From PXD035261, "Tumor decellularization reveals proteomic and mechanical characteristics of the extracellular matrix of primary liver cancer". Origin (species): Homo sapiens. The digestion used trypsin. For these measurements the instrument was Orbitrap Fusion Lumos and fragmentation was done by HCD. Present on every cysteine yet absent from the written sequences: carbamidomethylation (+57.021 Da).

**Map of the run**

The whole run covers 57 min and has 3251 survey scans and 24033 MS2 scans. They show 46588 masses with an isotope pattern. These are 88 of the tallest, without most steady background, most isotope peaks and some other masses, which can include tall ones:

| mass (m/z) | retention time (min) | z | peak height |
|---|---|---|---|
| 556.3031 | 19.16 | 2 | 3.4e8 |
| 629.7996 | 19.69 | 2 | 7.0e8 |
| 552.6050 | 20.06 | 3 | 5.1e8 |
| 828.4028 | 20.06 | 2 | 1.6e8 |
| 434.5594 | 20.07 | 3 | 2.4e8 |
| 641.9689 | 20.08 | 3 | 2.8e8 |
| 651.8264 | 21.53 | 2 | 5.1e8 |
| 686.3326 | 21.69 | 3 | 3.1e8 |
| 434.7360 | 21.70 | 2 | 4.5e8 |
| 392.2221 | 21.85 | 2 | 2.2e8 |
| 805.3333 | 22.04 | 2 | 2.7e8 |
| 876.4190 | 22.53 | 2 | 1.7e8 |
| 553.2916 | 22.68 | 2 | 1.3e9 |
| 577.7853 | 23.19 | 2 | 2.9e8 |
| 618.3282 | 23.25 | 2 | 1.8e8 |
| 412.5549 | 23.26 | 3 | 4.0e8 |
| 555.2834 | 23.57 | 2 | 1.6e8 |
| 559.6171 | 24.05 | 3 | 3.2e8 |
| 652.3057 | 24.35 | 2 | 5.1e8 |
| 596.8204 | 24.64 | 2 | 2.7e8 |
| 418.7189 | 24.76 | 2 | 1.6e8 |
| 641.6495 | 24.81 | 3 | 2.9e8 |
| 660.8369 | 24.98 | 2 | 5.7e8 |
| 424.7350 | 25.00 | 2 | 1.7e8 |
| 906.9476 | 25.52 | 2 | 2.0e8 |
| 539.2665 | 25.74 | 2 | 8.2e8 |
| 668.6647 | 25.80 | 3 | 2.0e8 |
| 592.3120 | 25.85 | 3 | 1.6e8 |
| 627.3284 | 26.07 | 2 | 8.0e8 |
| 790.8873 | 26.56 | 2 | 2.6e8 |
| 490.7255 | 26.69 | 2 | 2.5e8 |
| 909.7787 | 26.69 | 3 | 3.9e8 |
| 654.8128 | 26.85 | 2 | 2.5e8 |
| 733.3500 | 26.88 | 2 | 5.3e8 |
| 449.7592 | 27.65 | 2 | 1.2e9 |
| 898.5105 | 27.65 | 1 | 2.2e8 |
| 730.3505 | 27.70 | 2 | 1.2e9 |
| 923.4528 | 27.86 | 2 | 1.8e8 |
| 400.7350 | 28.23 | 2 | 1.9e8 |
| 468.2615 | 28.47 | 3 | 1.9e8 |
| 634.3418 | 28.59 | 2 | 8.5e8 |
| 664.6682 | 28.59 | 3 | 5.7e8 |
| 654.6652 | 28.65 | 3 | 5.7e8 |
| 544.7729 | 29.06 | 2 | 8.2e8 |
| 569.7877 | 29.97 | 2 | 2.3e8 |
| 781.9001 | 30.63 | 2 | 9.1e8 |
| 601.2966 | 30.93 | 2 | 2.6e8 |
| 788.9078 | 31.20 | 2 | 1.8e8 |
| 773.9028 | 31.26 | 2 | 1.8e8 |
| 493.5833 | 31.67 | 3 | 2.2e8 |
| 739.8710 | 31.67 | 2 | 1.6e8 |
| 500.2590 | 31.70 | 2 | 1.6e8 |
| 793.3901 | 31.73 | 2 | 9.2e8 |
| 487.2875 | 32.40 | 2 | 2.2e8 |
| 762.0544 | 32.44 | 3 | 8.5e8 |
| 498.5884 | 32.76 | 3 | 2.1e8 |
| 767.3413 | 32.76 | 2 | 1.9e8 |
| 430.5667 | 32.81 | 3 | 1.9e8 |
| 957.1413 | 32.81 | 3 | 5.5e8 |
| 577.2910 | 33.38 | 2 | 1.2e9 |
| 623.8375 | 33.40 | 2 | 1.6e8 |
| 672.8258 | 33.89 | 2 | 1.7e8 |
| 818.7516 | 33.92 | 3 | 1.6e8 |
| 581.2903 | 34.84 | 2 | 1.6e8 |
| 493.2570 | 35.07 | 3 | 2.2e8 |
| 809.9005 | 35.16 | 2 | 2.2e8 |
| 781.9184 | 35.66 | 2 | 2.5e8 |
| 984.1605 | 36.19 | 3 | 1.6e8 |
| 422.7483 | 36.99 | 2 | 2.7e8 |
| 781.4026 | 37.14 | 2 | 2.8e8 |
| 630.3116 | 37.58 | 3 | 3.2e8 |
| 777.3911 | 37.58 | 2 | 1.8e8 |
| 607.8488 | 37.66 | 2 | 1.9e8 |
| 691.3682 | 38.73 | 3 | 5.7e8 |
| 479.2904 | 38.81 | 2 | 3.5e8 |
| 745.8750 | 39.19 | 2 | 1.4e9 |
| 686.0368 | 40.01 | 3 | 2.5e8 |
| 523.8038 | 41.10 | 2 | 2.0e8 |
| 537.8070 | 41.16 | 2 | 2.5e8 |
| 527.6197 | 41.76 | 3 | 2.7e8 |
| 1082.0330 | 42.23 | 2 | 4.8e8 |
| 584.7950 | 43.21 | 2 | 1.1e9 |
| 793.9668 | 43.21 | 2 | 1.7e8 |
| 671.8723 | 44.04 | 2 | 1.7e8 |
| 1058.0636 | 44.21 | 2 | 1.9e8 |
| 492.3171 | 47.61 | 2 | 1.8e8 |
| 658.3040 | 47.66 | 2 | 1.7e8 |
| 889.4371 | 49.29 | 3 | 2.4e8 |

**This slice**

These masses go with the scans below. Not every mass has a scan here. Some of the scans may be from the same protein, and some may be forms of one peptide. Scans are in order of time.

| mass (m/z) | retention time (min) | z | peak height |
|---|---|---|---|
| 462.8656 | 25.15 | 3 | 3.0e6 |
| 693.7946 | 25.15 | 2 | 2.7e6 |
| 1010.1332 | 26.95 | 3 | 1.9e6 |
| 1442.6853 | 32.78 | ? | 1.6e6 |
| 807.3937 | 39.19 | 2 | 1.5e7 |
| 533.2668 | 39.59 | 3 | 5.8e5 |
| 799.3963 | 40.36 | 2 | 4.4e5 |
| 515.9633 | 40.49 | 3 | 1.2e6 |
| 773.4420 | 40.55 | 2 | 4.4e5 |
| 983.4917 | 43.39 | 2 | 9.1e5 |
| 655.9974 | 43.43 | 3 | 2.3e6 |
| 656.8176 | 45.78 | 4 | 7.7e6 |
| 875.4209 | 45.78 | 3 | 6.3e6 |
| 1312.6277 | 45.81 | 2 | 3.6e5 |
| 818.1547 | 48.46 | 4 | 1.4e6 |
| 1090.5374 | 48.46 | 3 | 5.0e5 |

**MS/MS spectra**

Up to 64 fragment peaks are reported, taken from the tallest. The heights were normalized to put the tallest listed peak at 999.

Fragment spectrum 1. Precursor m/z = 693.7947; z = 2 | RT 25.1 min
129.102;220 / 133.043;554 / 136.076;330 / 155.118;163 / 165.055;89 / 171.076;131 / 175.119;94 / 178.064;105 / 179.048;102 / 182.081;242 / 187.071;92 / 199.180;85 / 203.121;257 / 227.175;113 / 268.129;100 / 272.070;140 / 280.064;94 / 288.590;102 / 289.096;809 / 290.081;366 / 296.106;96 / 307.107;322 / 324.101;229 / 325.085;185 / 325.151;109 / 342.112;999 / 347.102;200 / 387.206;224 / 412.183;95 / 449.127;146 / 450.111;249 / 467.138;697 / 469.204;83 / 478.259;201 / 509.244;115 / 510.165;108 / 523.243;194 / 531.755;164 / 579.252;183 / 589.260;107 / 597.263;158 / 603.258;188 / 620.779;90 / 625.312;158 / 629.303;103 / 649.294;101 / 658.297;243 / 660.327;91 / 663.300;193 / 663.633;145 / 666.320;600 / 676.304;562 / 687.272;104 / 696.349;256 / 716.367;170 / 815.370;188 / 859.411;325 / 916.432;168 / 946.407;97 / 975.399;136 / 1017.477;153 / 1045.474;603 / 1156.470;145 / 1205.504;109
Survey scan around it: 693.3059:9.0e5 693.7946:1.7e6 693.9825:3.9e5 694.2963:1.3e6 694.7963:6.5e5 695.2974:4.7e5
Assignment: VMKHEAYGECY (confidence 0.99)
Source protein: Collagen alpha-2(VI) chain (COL6A2, P12110)
Fragment ions:
ion	m/z
C(cam) immonium	133.043
Y immonium	136.076
y1	182.081
a2	203.121
y2-H2O	324.101
y2	342.112
int. GEC	347.102
b4-H2O	478.259
y4-H2O	510.165
b9²⁺	523.243
b10²⁺	603.258
b5	625.312
b6	696.349
b7	859.411
b8	916.432
a9	1017.477
b9	1045.474
y9	1156.470
b10	1205.504

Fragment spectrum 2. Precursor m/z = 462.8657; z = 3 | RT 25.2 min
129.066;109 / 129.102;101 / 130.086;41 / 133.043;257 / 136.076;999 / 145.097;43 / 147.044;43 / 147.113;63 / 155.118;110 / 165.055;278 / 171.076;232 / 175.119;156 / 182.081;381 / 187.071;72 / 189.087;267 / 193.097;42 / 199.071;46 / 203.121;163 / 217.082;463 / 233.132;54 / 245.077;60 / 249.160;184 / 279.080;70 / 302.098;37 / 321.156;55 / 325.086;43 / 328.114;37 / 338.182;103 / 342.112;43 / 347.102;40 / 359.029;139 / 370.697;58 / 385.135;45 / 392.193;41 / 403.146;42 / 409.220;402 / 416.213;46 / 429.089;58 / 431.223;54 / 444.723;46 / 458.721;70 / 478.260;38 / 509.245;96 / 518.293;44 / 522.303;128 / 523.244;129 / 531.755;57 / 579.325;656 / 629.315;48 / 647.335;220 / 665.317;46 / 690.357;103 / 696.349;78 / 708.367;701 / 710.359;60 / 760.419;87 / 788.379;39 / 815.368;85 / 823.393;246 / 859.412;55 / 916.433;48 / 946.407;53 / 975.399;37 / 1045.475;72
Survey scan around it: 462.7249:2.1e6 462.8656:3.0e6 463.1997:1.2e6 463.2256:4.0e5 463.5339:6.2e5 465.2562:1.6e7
Same neutral mass as scan 1, at another charge and at about the same time. The peaks in common include scan 1's b6, b7, b8, b9, b9²⁺, y1 and y2.
Assignment: VMKHEAYGECY (confidence 0.85); none of these (confidence 0.15)
Source protein: Collagen alpha-2(VI) chain (COL6A2, P12110)
Fragment ions:
ion	m/z
C(cam) immonium	133.043
Y immonium	136.076
y1	182.081
a2	203.121
y2	342.112
int. GEC	347.102
b8²⁺	458.721
b4-H2O	478.260
b9²⁺	523.244
b6	696.349
b7	859.412
b8	916.433
b9	1045.475

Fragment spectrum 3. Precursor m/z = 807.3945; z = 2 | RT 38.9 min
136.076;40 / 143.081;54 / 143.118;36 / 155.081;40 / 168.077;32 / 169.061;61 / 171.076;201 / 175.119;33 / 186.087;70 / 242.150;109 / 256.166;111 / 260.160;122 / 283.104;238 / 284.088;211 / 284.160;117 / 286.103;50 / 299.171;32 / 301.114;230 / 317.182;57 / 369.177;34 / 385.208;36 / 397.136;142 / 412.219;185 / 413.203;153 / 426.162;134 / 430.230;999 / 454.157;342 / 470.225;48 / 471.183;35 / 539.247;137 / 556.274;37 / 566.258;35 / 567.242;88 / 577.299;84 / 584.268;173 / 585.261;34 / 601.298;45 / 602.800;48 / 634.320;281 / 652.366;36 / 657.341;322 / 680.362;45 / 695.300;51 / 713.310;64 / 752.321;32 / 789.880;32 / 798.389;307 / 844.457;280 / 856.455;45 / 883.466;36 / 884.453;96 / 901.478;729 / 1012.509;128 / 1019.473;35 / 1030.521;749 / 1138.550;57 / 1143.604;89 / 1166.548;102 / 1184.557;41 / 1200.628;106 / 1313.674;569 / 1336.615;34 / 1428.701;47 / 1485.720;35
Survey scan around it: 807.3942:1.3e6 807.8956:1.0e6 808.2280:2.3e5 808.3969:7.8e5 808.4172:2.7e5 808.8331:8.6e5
Assignment: QGDP[Oxidation]GIEGPIGFP[Oxidation]GP[Oxidation]K (confidence 0.75); none of these (confidence 0.25)
Source protein: Collagen alpha-2(VI) chain (COL6A2, P12110), if the peptide is right
Fragment ions:
ion	m/z
int. P[Oxidation]G-CO	143.081
int. GP	155.081
b2-H2O	168.077
b2-NH3	169.061
int. P[Oxidation]G	171.076
b2	186.087
y2-H2O	242.150
y2	260.160
b3-H2O	283.104
b3-NH3	284.088
int. P[Oxidation]GI	284.160
int. GDP[Oxidation]	286.103
y3-H2O	299.171
b3	301.114
y3	317.182
b4-NH3	397.136
y4-H2O	412.219
y4-NH3	413.203
y4	430.230
b5-NH3	454.157
int. P[Oxidation]GIEG	470.225
b5	471.183
a6	556.274
b6-H2O	566.258
b6-NH3	567.242
y5	577.299
b6	584.268
y6	634.320
y13²⁺	657.341
b7-H2O	695.300
b7	713.310
b8-H2O	752.321
p-H2O²⁺	798.389
y8	844.457
y9-NH3	884.453
y9	901.478
y10-H2O	1012.509
b11-H2O	1019.473
y10	1030.521
y11	1143.604
b12-H2O	1166.548
b12	1184.557
y12	1200.628
y13	1313.674
b14-H2O	1336.615
y14	1428.701
y15	1485.720

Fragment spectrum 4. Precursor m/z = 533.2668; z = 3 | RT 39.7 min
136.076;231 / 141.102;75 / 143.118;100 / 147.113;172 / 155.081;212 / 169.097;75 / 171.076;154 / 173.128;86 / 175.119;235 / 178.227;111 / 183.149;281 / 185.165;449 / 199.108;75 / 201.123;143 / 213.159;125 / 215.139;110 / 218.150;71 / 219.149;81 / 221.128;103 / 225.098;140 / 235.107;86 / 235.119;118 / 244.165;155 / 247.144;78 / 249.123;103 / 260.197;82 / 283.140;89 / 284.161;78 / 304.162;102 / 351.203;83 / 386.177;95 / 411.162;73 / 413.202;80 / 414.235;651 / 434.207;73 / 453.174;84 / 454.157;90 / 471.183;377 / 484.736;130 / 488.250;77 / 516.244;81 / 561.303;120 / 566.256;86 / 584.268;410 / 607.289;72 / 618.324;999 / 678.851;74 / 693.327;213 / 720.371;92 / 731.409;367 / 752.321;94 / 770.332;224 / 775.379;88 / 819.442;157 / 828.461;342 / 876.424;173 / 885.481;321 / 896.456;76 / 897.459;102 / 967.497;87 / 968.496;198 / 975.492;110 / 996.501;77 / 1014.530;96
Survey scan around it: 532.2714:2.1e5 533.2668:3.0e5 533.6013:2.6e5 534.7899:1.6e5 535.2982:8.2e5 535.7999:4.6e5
Assignment: QGDP[Oxidation]GIEGPIGFP[Oxidation]GPK (confidence 0.70); none of these (confidence 0.30)
Source protein: Collagen alpha-2(VI) chain (COL6A2, P12110), if the peptide is right
Fragment ions:
ion	m/z
y1	147.113
int. GP	155.081
int. P[Oxidation]G	171.076
y4-NH3²⁺	199.108
y2	244.165
y3-NH3	284.161
int. P[Oxidation]GIE	413.202
y4	414.235
b5-H2O	453.174
b5-NH3	454.157
b5	471.183
y5	561.303
b6-H2O	566.256
b6	584.268
y6	618.324
y7	731.409
b8-H2O	752.321
b8	770.332
y8	828.461
y9	885.481
y10	1014.530

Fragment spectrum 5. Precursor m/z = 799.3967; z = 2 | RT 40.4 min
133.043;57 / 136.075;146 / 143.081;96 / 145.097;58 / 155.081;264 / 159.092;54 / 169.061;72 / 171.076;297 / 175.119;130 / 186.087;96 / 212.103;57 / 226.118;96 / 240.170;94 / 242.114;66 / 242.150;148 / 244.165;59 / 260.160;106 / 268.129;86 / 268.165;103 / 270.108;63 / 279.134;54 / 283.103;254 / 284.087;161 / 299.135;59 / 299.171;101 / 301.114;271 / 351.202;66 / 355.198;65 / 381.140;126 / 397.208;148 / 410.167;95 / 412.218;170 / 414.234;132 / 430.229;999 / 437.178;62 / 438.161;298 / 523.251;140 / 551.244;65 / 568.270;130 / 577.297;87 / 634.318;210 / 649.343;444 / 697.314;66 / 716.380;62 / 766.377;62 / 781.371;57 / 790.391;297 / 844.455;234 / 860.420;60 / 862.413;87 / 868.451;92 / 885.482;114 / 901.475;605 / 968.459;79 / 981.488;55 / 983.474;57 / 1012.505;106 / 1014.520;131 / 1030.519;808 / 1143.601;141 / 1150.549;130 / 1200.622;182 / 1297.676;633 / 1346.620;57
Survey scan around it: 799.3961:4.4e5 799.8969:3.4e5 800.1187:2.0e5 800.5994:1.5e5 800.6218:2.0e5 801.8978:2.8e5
Assignment: QGDPGIEGPIGFP[Oxidation]GP[Oxidation]K (confidence 0.75); none of these (confidence 0.25)
Source protein: Collagen alpha-2(VI) chain (COL6A2, P12110), if the peptide is right
Fragment ions:
ion	m/z
int. P[Oxidation]G-CO	143.081
int. PG	155.081
b2-NH3	169.061
int. P[Oxidation]G	171.076
b2	186.087
y2-H2O	242.150
y2	260.160
int. PGI	268.165
int. GDP	270.108
b3-H2O	283.103
b3-NH3	284.087
y3-H2O	299.171
b3	301.114
b4-NH3	381.140
int. PGIE	397.208
y4-H2O	412.218
y4	430.229
b5-H2O	437.178
b5-NH3	438.161
b6-NH3	551.244
b6	568.270
y5	577.297
y6	634.318
y13²⁺	649.343
b7	697.314
p-H2O²⁺	790.391
y8	844.455
y9	901.475
y10-H2O	1012.505
y10	1030.519
y11	1143.601
b12-H2O	1150.549
y12	1200.622
y13	1297.676

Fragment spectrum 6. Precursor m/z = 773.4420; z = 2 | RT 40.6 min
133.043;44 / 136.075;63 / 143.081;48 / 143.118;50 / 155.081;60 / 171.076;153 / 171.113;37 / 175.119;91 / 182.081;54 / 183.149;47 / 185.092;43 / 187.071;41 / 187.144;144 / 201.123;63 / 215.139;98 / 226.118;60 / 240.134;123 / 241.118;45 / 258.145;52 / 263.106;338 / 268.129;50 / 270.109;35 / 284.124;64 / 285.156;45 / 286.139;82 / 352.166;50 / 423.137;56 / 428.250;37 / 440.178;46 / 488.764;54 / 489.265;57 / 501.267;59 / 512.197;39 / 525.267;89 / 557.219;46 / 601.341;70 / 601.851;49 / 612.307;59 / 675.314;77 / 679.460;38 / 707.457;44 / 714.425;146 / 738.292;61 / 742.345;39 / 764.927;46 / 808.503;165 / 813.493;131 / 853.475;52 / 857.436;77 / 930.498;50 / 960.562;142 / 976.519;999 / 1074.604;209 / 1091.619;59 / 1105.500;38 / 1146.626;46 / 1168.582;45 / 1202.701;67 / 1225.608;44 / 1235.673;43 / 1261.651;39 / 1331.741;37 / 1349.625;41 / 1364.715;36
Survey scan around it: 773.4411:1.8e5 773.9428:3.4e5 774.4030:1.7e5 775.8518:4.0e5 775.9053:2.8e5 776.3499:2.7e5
Assignment: TLEKNFVINVVNR (confidence 0.99)
Source protein: Collagen alpha-2(VI) chain (COL6A2, P12110)
Fragment ions:
ion	m/z
y1	175.119
a2	187.144
b2	215.139
y5	601.341
y10²⁺	601.851
y6	714.425
p-NH3²⁺	764.927
y7	813.493
y8	960.562
y9	1074.604
y10	1202.701
y11	1331.741

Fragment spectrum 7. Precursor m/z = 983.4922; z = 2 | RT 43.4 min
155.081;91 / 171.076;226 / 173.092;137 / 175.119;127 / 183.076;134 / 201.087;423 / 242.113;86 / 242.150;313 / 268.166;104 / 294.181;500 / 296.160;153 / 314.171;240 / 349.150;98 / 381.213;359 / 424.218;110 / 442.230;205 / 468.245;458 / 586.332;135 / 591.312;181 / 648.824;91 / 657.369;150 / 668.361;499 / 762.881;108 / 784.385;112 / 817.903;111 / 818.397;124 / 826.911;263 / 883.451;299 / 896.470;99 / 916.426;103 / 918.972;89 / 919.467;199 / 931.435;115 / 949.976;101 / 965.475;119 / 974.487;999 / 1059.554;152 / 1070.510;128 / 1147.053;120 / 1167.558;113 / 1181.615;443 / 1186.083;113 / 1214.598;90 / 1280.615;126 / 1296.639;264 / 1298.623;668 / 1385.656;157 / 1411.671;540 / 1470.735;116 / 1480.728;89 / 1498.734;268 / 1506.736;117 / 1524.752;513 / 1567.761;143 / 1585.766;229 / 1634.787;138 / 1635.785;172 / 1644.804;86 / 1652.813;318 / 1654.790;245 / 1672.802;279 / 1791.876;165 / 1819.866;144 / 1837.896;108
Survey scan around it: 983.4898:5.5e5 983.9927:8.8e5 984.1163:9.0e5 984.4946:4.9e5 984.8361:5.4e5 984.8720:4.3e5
Assignment: EAIQLDDERIDSLSSFK (confidence 0.99)
Source protein: Collagen alpha-2(VI) chain (COL6A2, P12110)
Fragment ions:
ion	m/z
a2	173.092
b2-H2O	183.076
b2	201.087
int. IQ	242.150
y2	294.181
b3-H2O	296.160
b3	314.171
y3	381.213
b4-H2O	424.218
b4	442.230
y4	468.245
y10²⁺	591.312
y11²⁺	648.824
y6	668.361
y13²⁺	762.881
b14-H2O²⁺	784.385
y14-H2O²⁺	817.903
y14-NH3²⁺	818.397
y14²⁺	826.911
y15²⁺	883.451
y8	896.470
y16²⁺	918.972
p-H2O²⁺	974.487
b9	1070.510
y10	1181.615
b11-H2O	1280.615
y11	1296.639
b11	1298.623
b12	1385.656
y12	1411.671
a13	1470.735
b13-H2O	1480.728
b13	1498.734
y13-H2O	1506.736
y13	1524.752
b14-H2O	1567.761
b14	1585.766
y14-NH3	1635.785
a15	1644.804
y14	1652.813
b15-H2O	1654.790
b15	1672.802
a16	1791.876
b16	1819.866

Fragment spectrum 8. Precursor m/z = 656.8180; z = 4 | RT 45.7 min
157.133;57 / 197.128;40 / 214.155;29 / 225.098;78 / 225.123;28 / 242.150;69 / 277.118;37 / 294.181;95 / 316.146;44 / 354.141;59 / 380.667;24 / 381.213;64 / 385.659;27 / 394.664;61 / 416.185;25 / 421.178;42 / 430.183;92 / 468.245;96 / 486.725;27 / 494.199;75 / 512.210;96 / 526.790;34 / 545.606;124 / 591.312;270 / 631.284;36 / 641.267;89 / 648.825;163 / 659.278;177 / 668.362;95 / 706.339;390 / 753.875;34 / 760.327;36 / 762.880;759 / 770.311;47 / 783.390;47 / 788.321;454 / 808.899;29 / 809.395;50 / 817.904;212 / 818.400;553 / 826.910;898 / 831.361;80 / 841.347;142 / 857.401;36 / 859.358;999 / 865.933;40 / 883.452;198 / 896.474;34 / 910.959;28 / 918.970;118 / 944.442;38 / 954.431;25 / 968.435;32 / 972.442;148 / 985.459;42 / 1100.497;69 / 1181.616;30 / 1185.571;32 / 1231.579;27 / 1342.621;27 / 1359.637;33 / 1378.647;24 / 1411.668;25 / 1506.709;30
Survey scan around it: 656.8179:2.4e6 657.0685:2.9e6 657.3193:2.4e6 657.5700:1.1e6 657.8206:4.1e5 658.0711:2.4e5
Compared with scan 7, the neutral mass is about 658.27 Da heavier. Shared peaks include that scan's y10, y10²⁺, y11²⁺, y12, y13²⁺, y14²⁺, y15²⁺ and y16²⁺. Moved by the same mass: that scan's b2 to 859.358 (b8 here), b3 to 972.442 (b9 here), b4 to 1100.497 (b10 here).
Assignment: SHEGTFEAIQLDDERIDSLSSFK (confidence 0.99)
Source protein: Collagen alpha-2(VI) chain (COL6A2, P12110)
Fragment ions:
ion	m/z
int. IQ-CO	214.155
b2	225.098
int. IQ	242.150
int. FE	277.118
y2	294.181
b3	354.141
y3	381.213
b7-H2O²⁺	385.659
b7²⁺	394.664
b8-H2O²⁺	421.178
b8²⁺	430.183
y4	468.245
b9²⁺	486.725
b5-H2O	494.199
b5	512.210
y9²⁺	526.790
y10²⁺	591.312
a6	631.284
b6-H2O	641.267
y11²⁺	648.825
b6	659.278
y6	668.362
y12²⁺	706.339
y13-H2O²⁺	753.875
a7	760.327
y13²⁺	762.880
b7-H2O	770.311
y7	783.390
b7	788.321
y14-H2O²⁺	817.904
y14-NH3²⁺	818.400
y14²⁺	826.910
a8	831.361
b8-H2O	841.347
b8	859.358
y15²⁺	883.452
y8	896.474
y16²⁺	918.970
a9	944.442
b9-H2O	954.431
b9	972.442
b10	1100.497
y10	1181.616
y12	1411.668

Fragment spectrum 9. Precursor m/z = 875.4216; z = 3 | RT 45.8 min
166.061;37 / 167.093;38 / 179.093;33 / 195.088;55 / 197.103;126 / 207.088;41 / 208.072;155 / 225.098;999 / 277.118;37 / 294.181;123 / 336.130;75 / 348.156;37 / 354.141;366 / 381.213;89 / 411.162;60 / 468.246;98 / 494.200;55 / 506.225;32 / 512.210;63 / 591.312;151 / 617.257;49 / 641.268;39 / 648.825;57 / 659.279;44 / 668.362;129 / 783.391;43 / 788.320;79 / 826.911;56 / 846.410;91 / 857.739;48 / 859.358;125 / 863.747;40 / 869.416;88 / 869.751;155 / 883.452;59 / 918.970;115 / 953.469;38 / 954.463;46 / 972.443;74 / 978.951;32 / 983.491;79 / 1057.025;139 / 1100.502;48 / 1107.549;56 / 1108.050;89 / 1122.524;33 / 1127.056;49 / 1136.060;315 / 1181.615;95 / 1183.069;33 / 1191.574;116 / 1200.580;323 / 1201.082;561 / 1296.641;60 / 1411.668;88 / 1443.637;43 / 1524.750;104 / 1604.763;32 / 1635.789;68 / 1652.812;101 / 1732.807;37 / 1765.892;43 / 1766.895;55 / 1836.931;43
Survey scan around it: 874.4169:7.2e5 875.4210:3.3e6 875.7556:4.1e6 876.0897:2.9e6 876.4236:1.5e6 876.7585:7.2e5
Same neutral mass as scan 8, in a different charge state and at about the same time. The peaks in common include scan 8's y7, y10, y10²⁺, y11²⁺, y12, y14²⁺, y15²⁺ and y16²⁺.
Assignment: SHEGTFEAIQLDDERIDSLSSFK (confidence 0.99)
Source protein: Collagen alpha-2(VI) chain (COL6A2, P12110)
Fragment ions:
ion	m/z
a2	197.103
b2-H2O	207.088
b2	225.098
int. FE	277.118
y2	294.181
b3-H2O	336.130
int. FEA	348.156
b3	354.141
y3	381.213
b4	411.162
y4	468.246
b5-H2O	494.200
b5	512.210
y10²⁺	591.312
b6-H2O	641.268
y11²⁺	648.825
b6	659.279
y6	668.362
y7	783.391
b7	788.320
y14²⁺	826.911
y22³⁺	846.410
b8	859.358
p-H2O³⁺	869.416
p-NH3³⁺	869.751
y15²⁺	883.452
y16²⁺	918.970
b9	972.443
b17²⁺	978.951
y17²⁺	983.491
y18²⁺	1057.025
b10	1100.502
y19²⁺	1107.549
y19²⁺ isotope	1108.050
b20²⁺	1122.524
y20-H2O²⁺	1127.056
y20²⁺	1136.060
y10	1181.615
y21-H2O²⁺	1191.574
y21²⁺	1200.580
y21²⁺ isotope	1201.082
y11	1296.641
y12	1411.668
b13	1443.637
y13	1524.750
y14-NH3	1635.789
y14	1652.812
y15	1765.892
y15 isotope	1766.895
y16	1836.931

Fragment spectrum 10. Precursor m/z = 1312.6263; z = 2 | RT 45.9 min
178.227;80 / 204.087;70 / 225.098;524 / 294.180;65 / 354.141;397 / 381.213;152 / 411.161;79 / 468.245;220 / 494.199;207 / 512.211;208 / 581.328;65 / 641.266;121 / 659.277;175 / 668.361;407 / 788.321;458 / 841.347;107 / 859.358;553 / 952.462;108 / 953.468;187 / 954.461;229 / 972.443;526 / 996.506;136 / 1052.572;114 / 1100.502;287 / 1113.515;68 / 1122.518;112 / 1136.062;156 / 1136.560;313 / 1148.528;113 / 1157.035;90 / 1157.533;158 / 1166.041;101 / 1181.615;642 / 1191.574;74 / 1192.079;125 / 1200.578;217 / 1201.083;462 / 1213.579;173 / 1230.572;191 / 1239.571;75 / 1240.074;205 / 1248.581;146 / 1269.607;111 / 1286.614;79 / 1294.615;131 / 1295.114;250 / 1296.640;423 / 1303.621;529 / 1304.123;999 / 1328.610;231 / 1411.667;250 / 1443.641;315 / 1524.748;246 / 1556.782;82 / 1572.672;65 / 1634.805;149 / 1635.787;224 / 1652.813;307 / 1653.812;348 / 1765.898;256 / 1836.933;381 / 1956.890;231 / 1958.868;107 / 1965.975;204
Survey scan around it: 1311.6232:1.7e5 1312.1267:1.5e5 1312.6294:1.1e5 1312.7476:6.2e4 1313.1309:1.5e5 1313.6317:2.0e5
Same neutral mass as scan 8, at another charge and at about the same time. Shared peaks include that scan's b9, b10, y2, y3, y4, y6, y10 and y12.
Assignment: SHEGTFEAIQLDDERIDSLSSFK (confidence 0.99)
Source protein: Collagen alpha-2(VI) chain (COL6A2, P12110)
Fragment ions:
ion	m/z
b2	225.098
y2	294.180
b3	354.141
y3	381.213
b4	411.161
y4	468.245
b5-H2O	494.199
b5	512.211
y5	581.328
b6-H2O	641.266
b6	659.277
y6	668.361
b7	788.321
b8-H2O	841.347
b8	859.358
b9	972.443
y9	1052.572
b10	1100.502
b20-H2O²⁺	1113.515
b20²⁺	1122.518
y20²⁺	1136.062
y20²⁺ isotope	1136.560
b21-H2O²⁺	1157.035
b21-NH3²⁺	1157.533
b21²⁺	1166.041
y10	1181.615
y21-H2O²⁺	1191.574
y21-H2O²⁺ isotope	1192.079
y21²⁺	1200.578
y21²⁺ isotope	1201.083
b11	1213.579
b22-H2O²⁺	1230.572
b22²⁺	1239.571
b22²⁺ isotope	1240.074
y11	1296.640
p-H2O²⁺	1303.621
p-NH3²⁺	1304.123
b12	1328.610
y12	1411.667
b13	1443.641
y13	1524.748
b14	1572.672
y14-H2O	1634.805
y14-NH3	1635.787
y14	1652.813
y14 isotope	1653.812
y15	1765.898
y16	1836.933
b17	1956.890
y17	1965.975

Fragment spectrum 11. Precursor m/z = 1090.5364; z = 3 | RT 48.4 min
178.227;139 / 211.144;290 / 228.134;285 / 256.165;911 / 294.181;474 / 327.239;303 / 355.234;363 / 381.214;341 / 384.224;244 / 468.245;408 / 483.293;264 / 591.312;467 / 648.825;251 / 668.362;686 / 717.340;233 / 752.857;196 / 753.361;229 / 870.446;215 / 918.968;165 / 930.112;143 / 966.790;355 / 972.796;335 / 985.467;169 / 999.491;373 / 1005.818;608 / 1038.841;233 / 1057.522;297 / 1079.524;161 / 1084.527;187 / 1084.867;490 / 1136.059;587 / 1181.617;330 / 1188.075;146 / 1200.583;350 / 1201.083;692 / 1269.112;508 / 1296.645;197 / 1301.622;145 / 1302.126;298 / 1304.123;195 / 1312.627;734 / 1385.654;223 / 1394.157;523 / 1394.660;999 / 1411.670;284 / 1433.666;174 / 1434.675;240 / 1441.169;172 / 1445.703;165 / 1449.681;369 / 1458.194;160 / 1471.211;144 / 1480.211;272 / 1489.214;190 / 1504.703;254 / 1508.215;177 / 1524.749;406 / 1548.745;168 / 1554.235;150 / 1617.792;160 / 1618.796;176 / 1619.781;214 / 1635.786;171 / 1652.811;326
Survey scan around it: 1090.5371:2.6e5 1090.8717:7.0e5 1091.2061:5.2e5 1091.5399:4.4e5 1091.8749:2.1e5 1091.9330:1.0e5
Relative to scan 9, the neutral mass is about 645.34 Da heavier. The peaks in common include scan 9's y11, y11²⁺, y12, y13, y14, y16²⁺, y20²⁺ and y21²⁺. Shifted by that mass: scan 9's b2 to 870.446 (b8 here), b3 to 999.491 (b9 here), b7 to 1433.666 (b13 here), b8 to 1504.703 (b14 here), b9 to 1617.792 (b15 here).
Assignment: VGVVQYSHEGTFEAIQLDDERIDSLSSFK (confidence 0.99)
Source protein: Collagen alpha-2(VI) chain (COL6A2, P12110)
Fragment ions:
ion	m/z
int. VQ	228.134
b3	256.165
y2	294.181
a4	327.239
b4	355.234
y3	381.214
int. GVVQ	384.224
y4	468.245
b5	483.293
y10²⁺	591.312
y11²⁺	648.825
y6	668.362
b13²⁺	717.340
b14²⁺	752.857
b14²⁺ isotope	753.361
b8	870.446
y16²⁺	918.968
b9	999.491
p-H2O³⁺	1084.527
p-NH3³⁺	1084.867
y20²⁺	1136.059
y10	1181.617
y21²⁺	1200.583
y21²⁺ isotope	1201.083
y22²⁺	1269.112
y11	1296.645
b23²⁺	1301.622
b23²⁺ isotope	1302.126
y23-NH3²⁺	1304.123
y23²⁺	1312.627
y24-NH3²⁺	1385.654
y24²⁺	1394.157
y24²⁺ isotope	1394.660
y12	1411.670
b13	1433.666
b13 isotope	1434.675
y25-NH3²⁺	1449.681
y25²⁺	1458.194
b27-NH3²⁺	1480.211
b14	1504.703
y13	1524.749
y27-NH3²⁺	1548.745
b15	1617.792
b15 isotope	1618.796
y14-NH3	1635.786
y14	1652.811

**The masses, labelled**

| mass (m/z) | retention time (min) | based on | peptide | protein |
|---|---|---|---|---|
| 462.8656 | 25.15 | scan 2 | VMKHEAYGECY | COL6A2 |
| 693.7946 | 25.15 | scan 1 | VMKHEAYGECY | COL6A2 |
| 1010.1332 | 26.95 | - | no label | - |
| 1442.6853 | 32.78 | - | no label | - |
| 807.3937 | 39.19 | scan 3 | QGDP[Oxidation]GIEGPIGFP[Oxidation]GP[Oxidation]K (uncertain) | COL6A2, if the peptide is right |
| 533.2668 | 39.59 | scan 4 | QGDP[Oxidation]GIEGPIGFP[Oxidation]GPK (uncertain) | COL6A2, if the peptide is right |
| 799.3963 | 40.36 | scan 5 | QGDPGIEGPIGFP[Oxidation]GP[Oxidation]K (uncertain) | COL6A2, if the peptide is right |
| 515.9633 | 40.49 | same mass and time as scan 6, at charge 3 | TLEKNFVINVVNR | COL6A2 |
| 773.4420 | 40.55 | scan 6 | TLEKNFVINVVNR | COL6A2 |
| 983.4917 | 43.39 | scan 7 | EAIQLDDERIDSLSSFK | COL6A2 |
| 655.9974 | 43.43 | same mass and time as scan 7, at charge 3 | EAIQLDDERIDSLSSFK | COL6A2 |
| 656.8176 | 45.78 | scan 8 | SHEGTFEAIQLDDERIDSLSSFK | COL6A2 |
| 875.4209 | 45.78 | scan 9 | SHEGTFEAIQLDDERIDSLSSFK | COL6A2 |
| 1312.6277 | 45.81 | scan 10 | SHEGTFEAIQLDDERIDSLSSFK | COL6A2 |
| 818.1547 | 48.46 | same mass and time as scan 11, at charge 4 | VGVVQYSHEGTFEAIQLDDERIDSLSSFK | COL6A2 |
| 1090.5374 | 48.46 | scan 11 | VGVVQYSHEGTFEAIQLDDERIDSLSSFK | COL6A2 |

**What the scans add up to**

- Scans 1, 2, 6, 7, 8, 9, 10 and 11: 5 peptides of Collagen alpha-2(VI) chain (COL6A2, P12110). These scans cover residues 237-247, 632-644 and 660-688 of its 1019 residues. Scans 3, 4 and 5 may belong here too.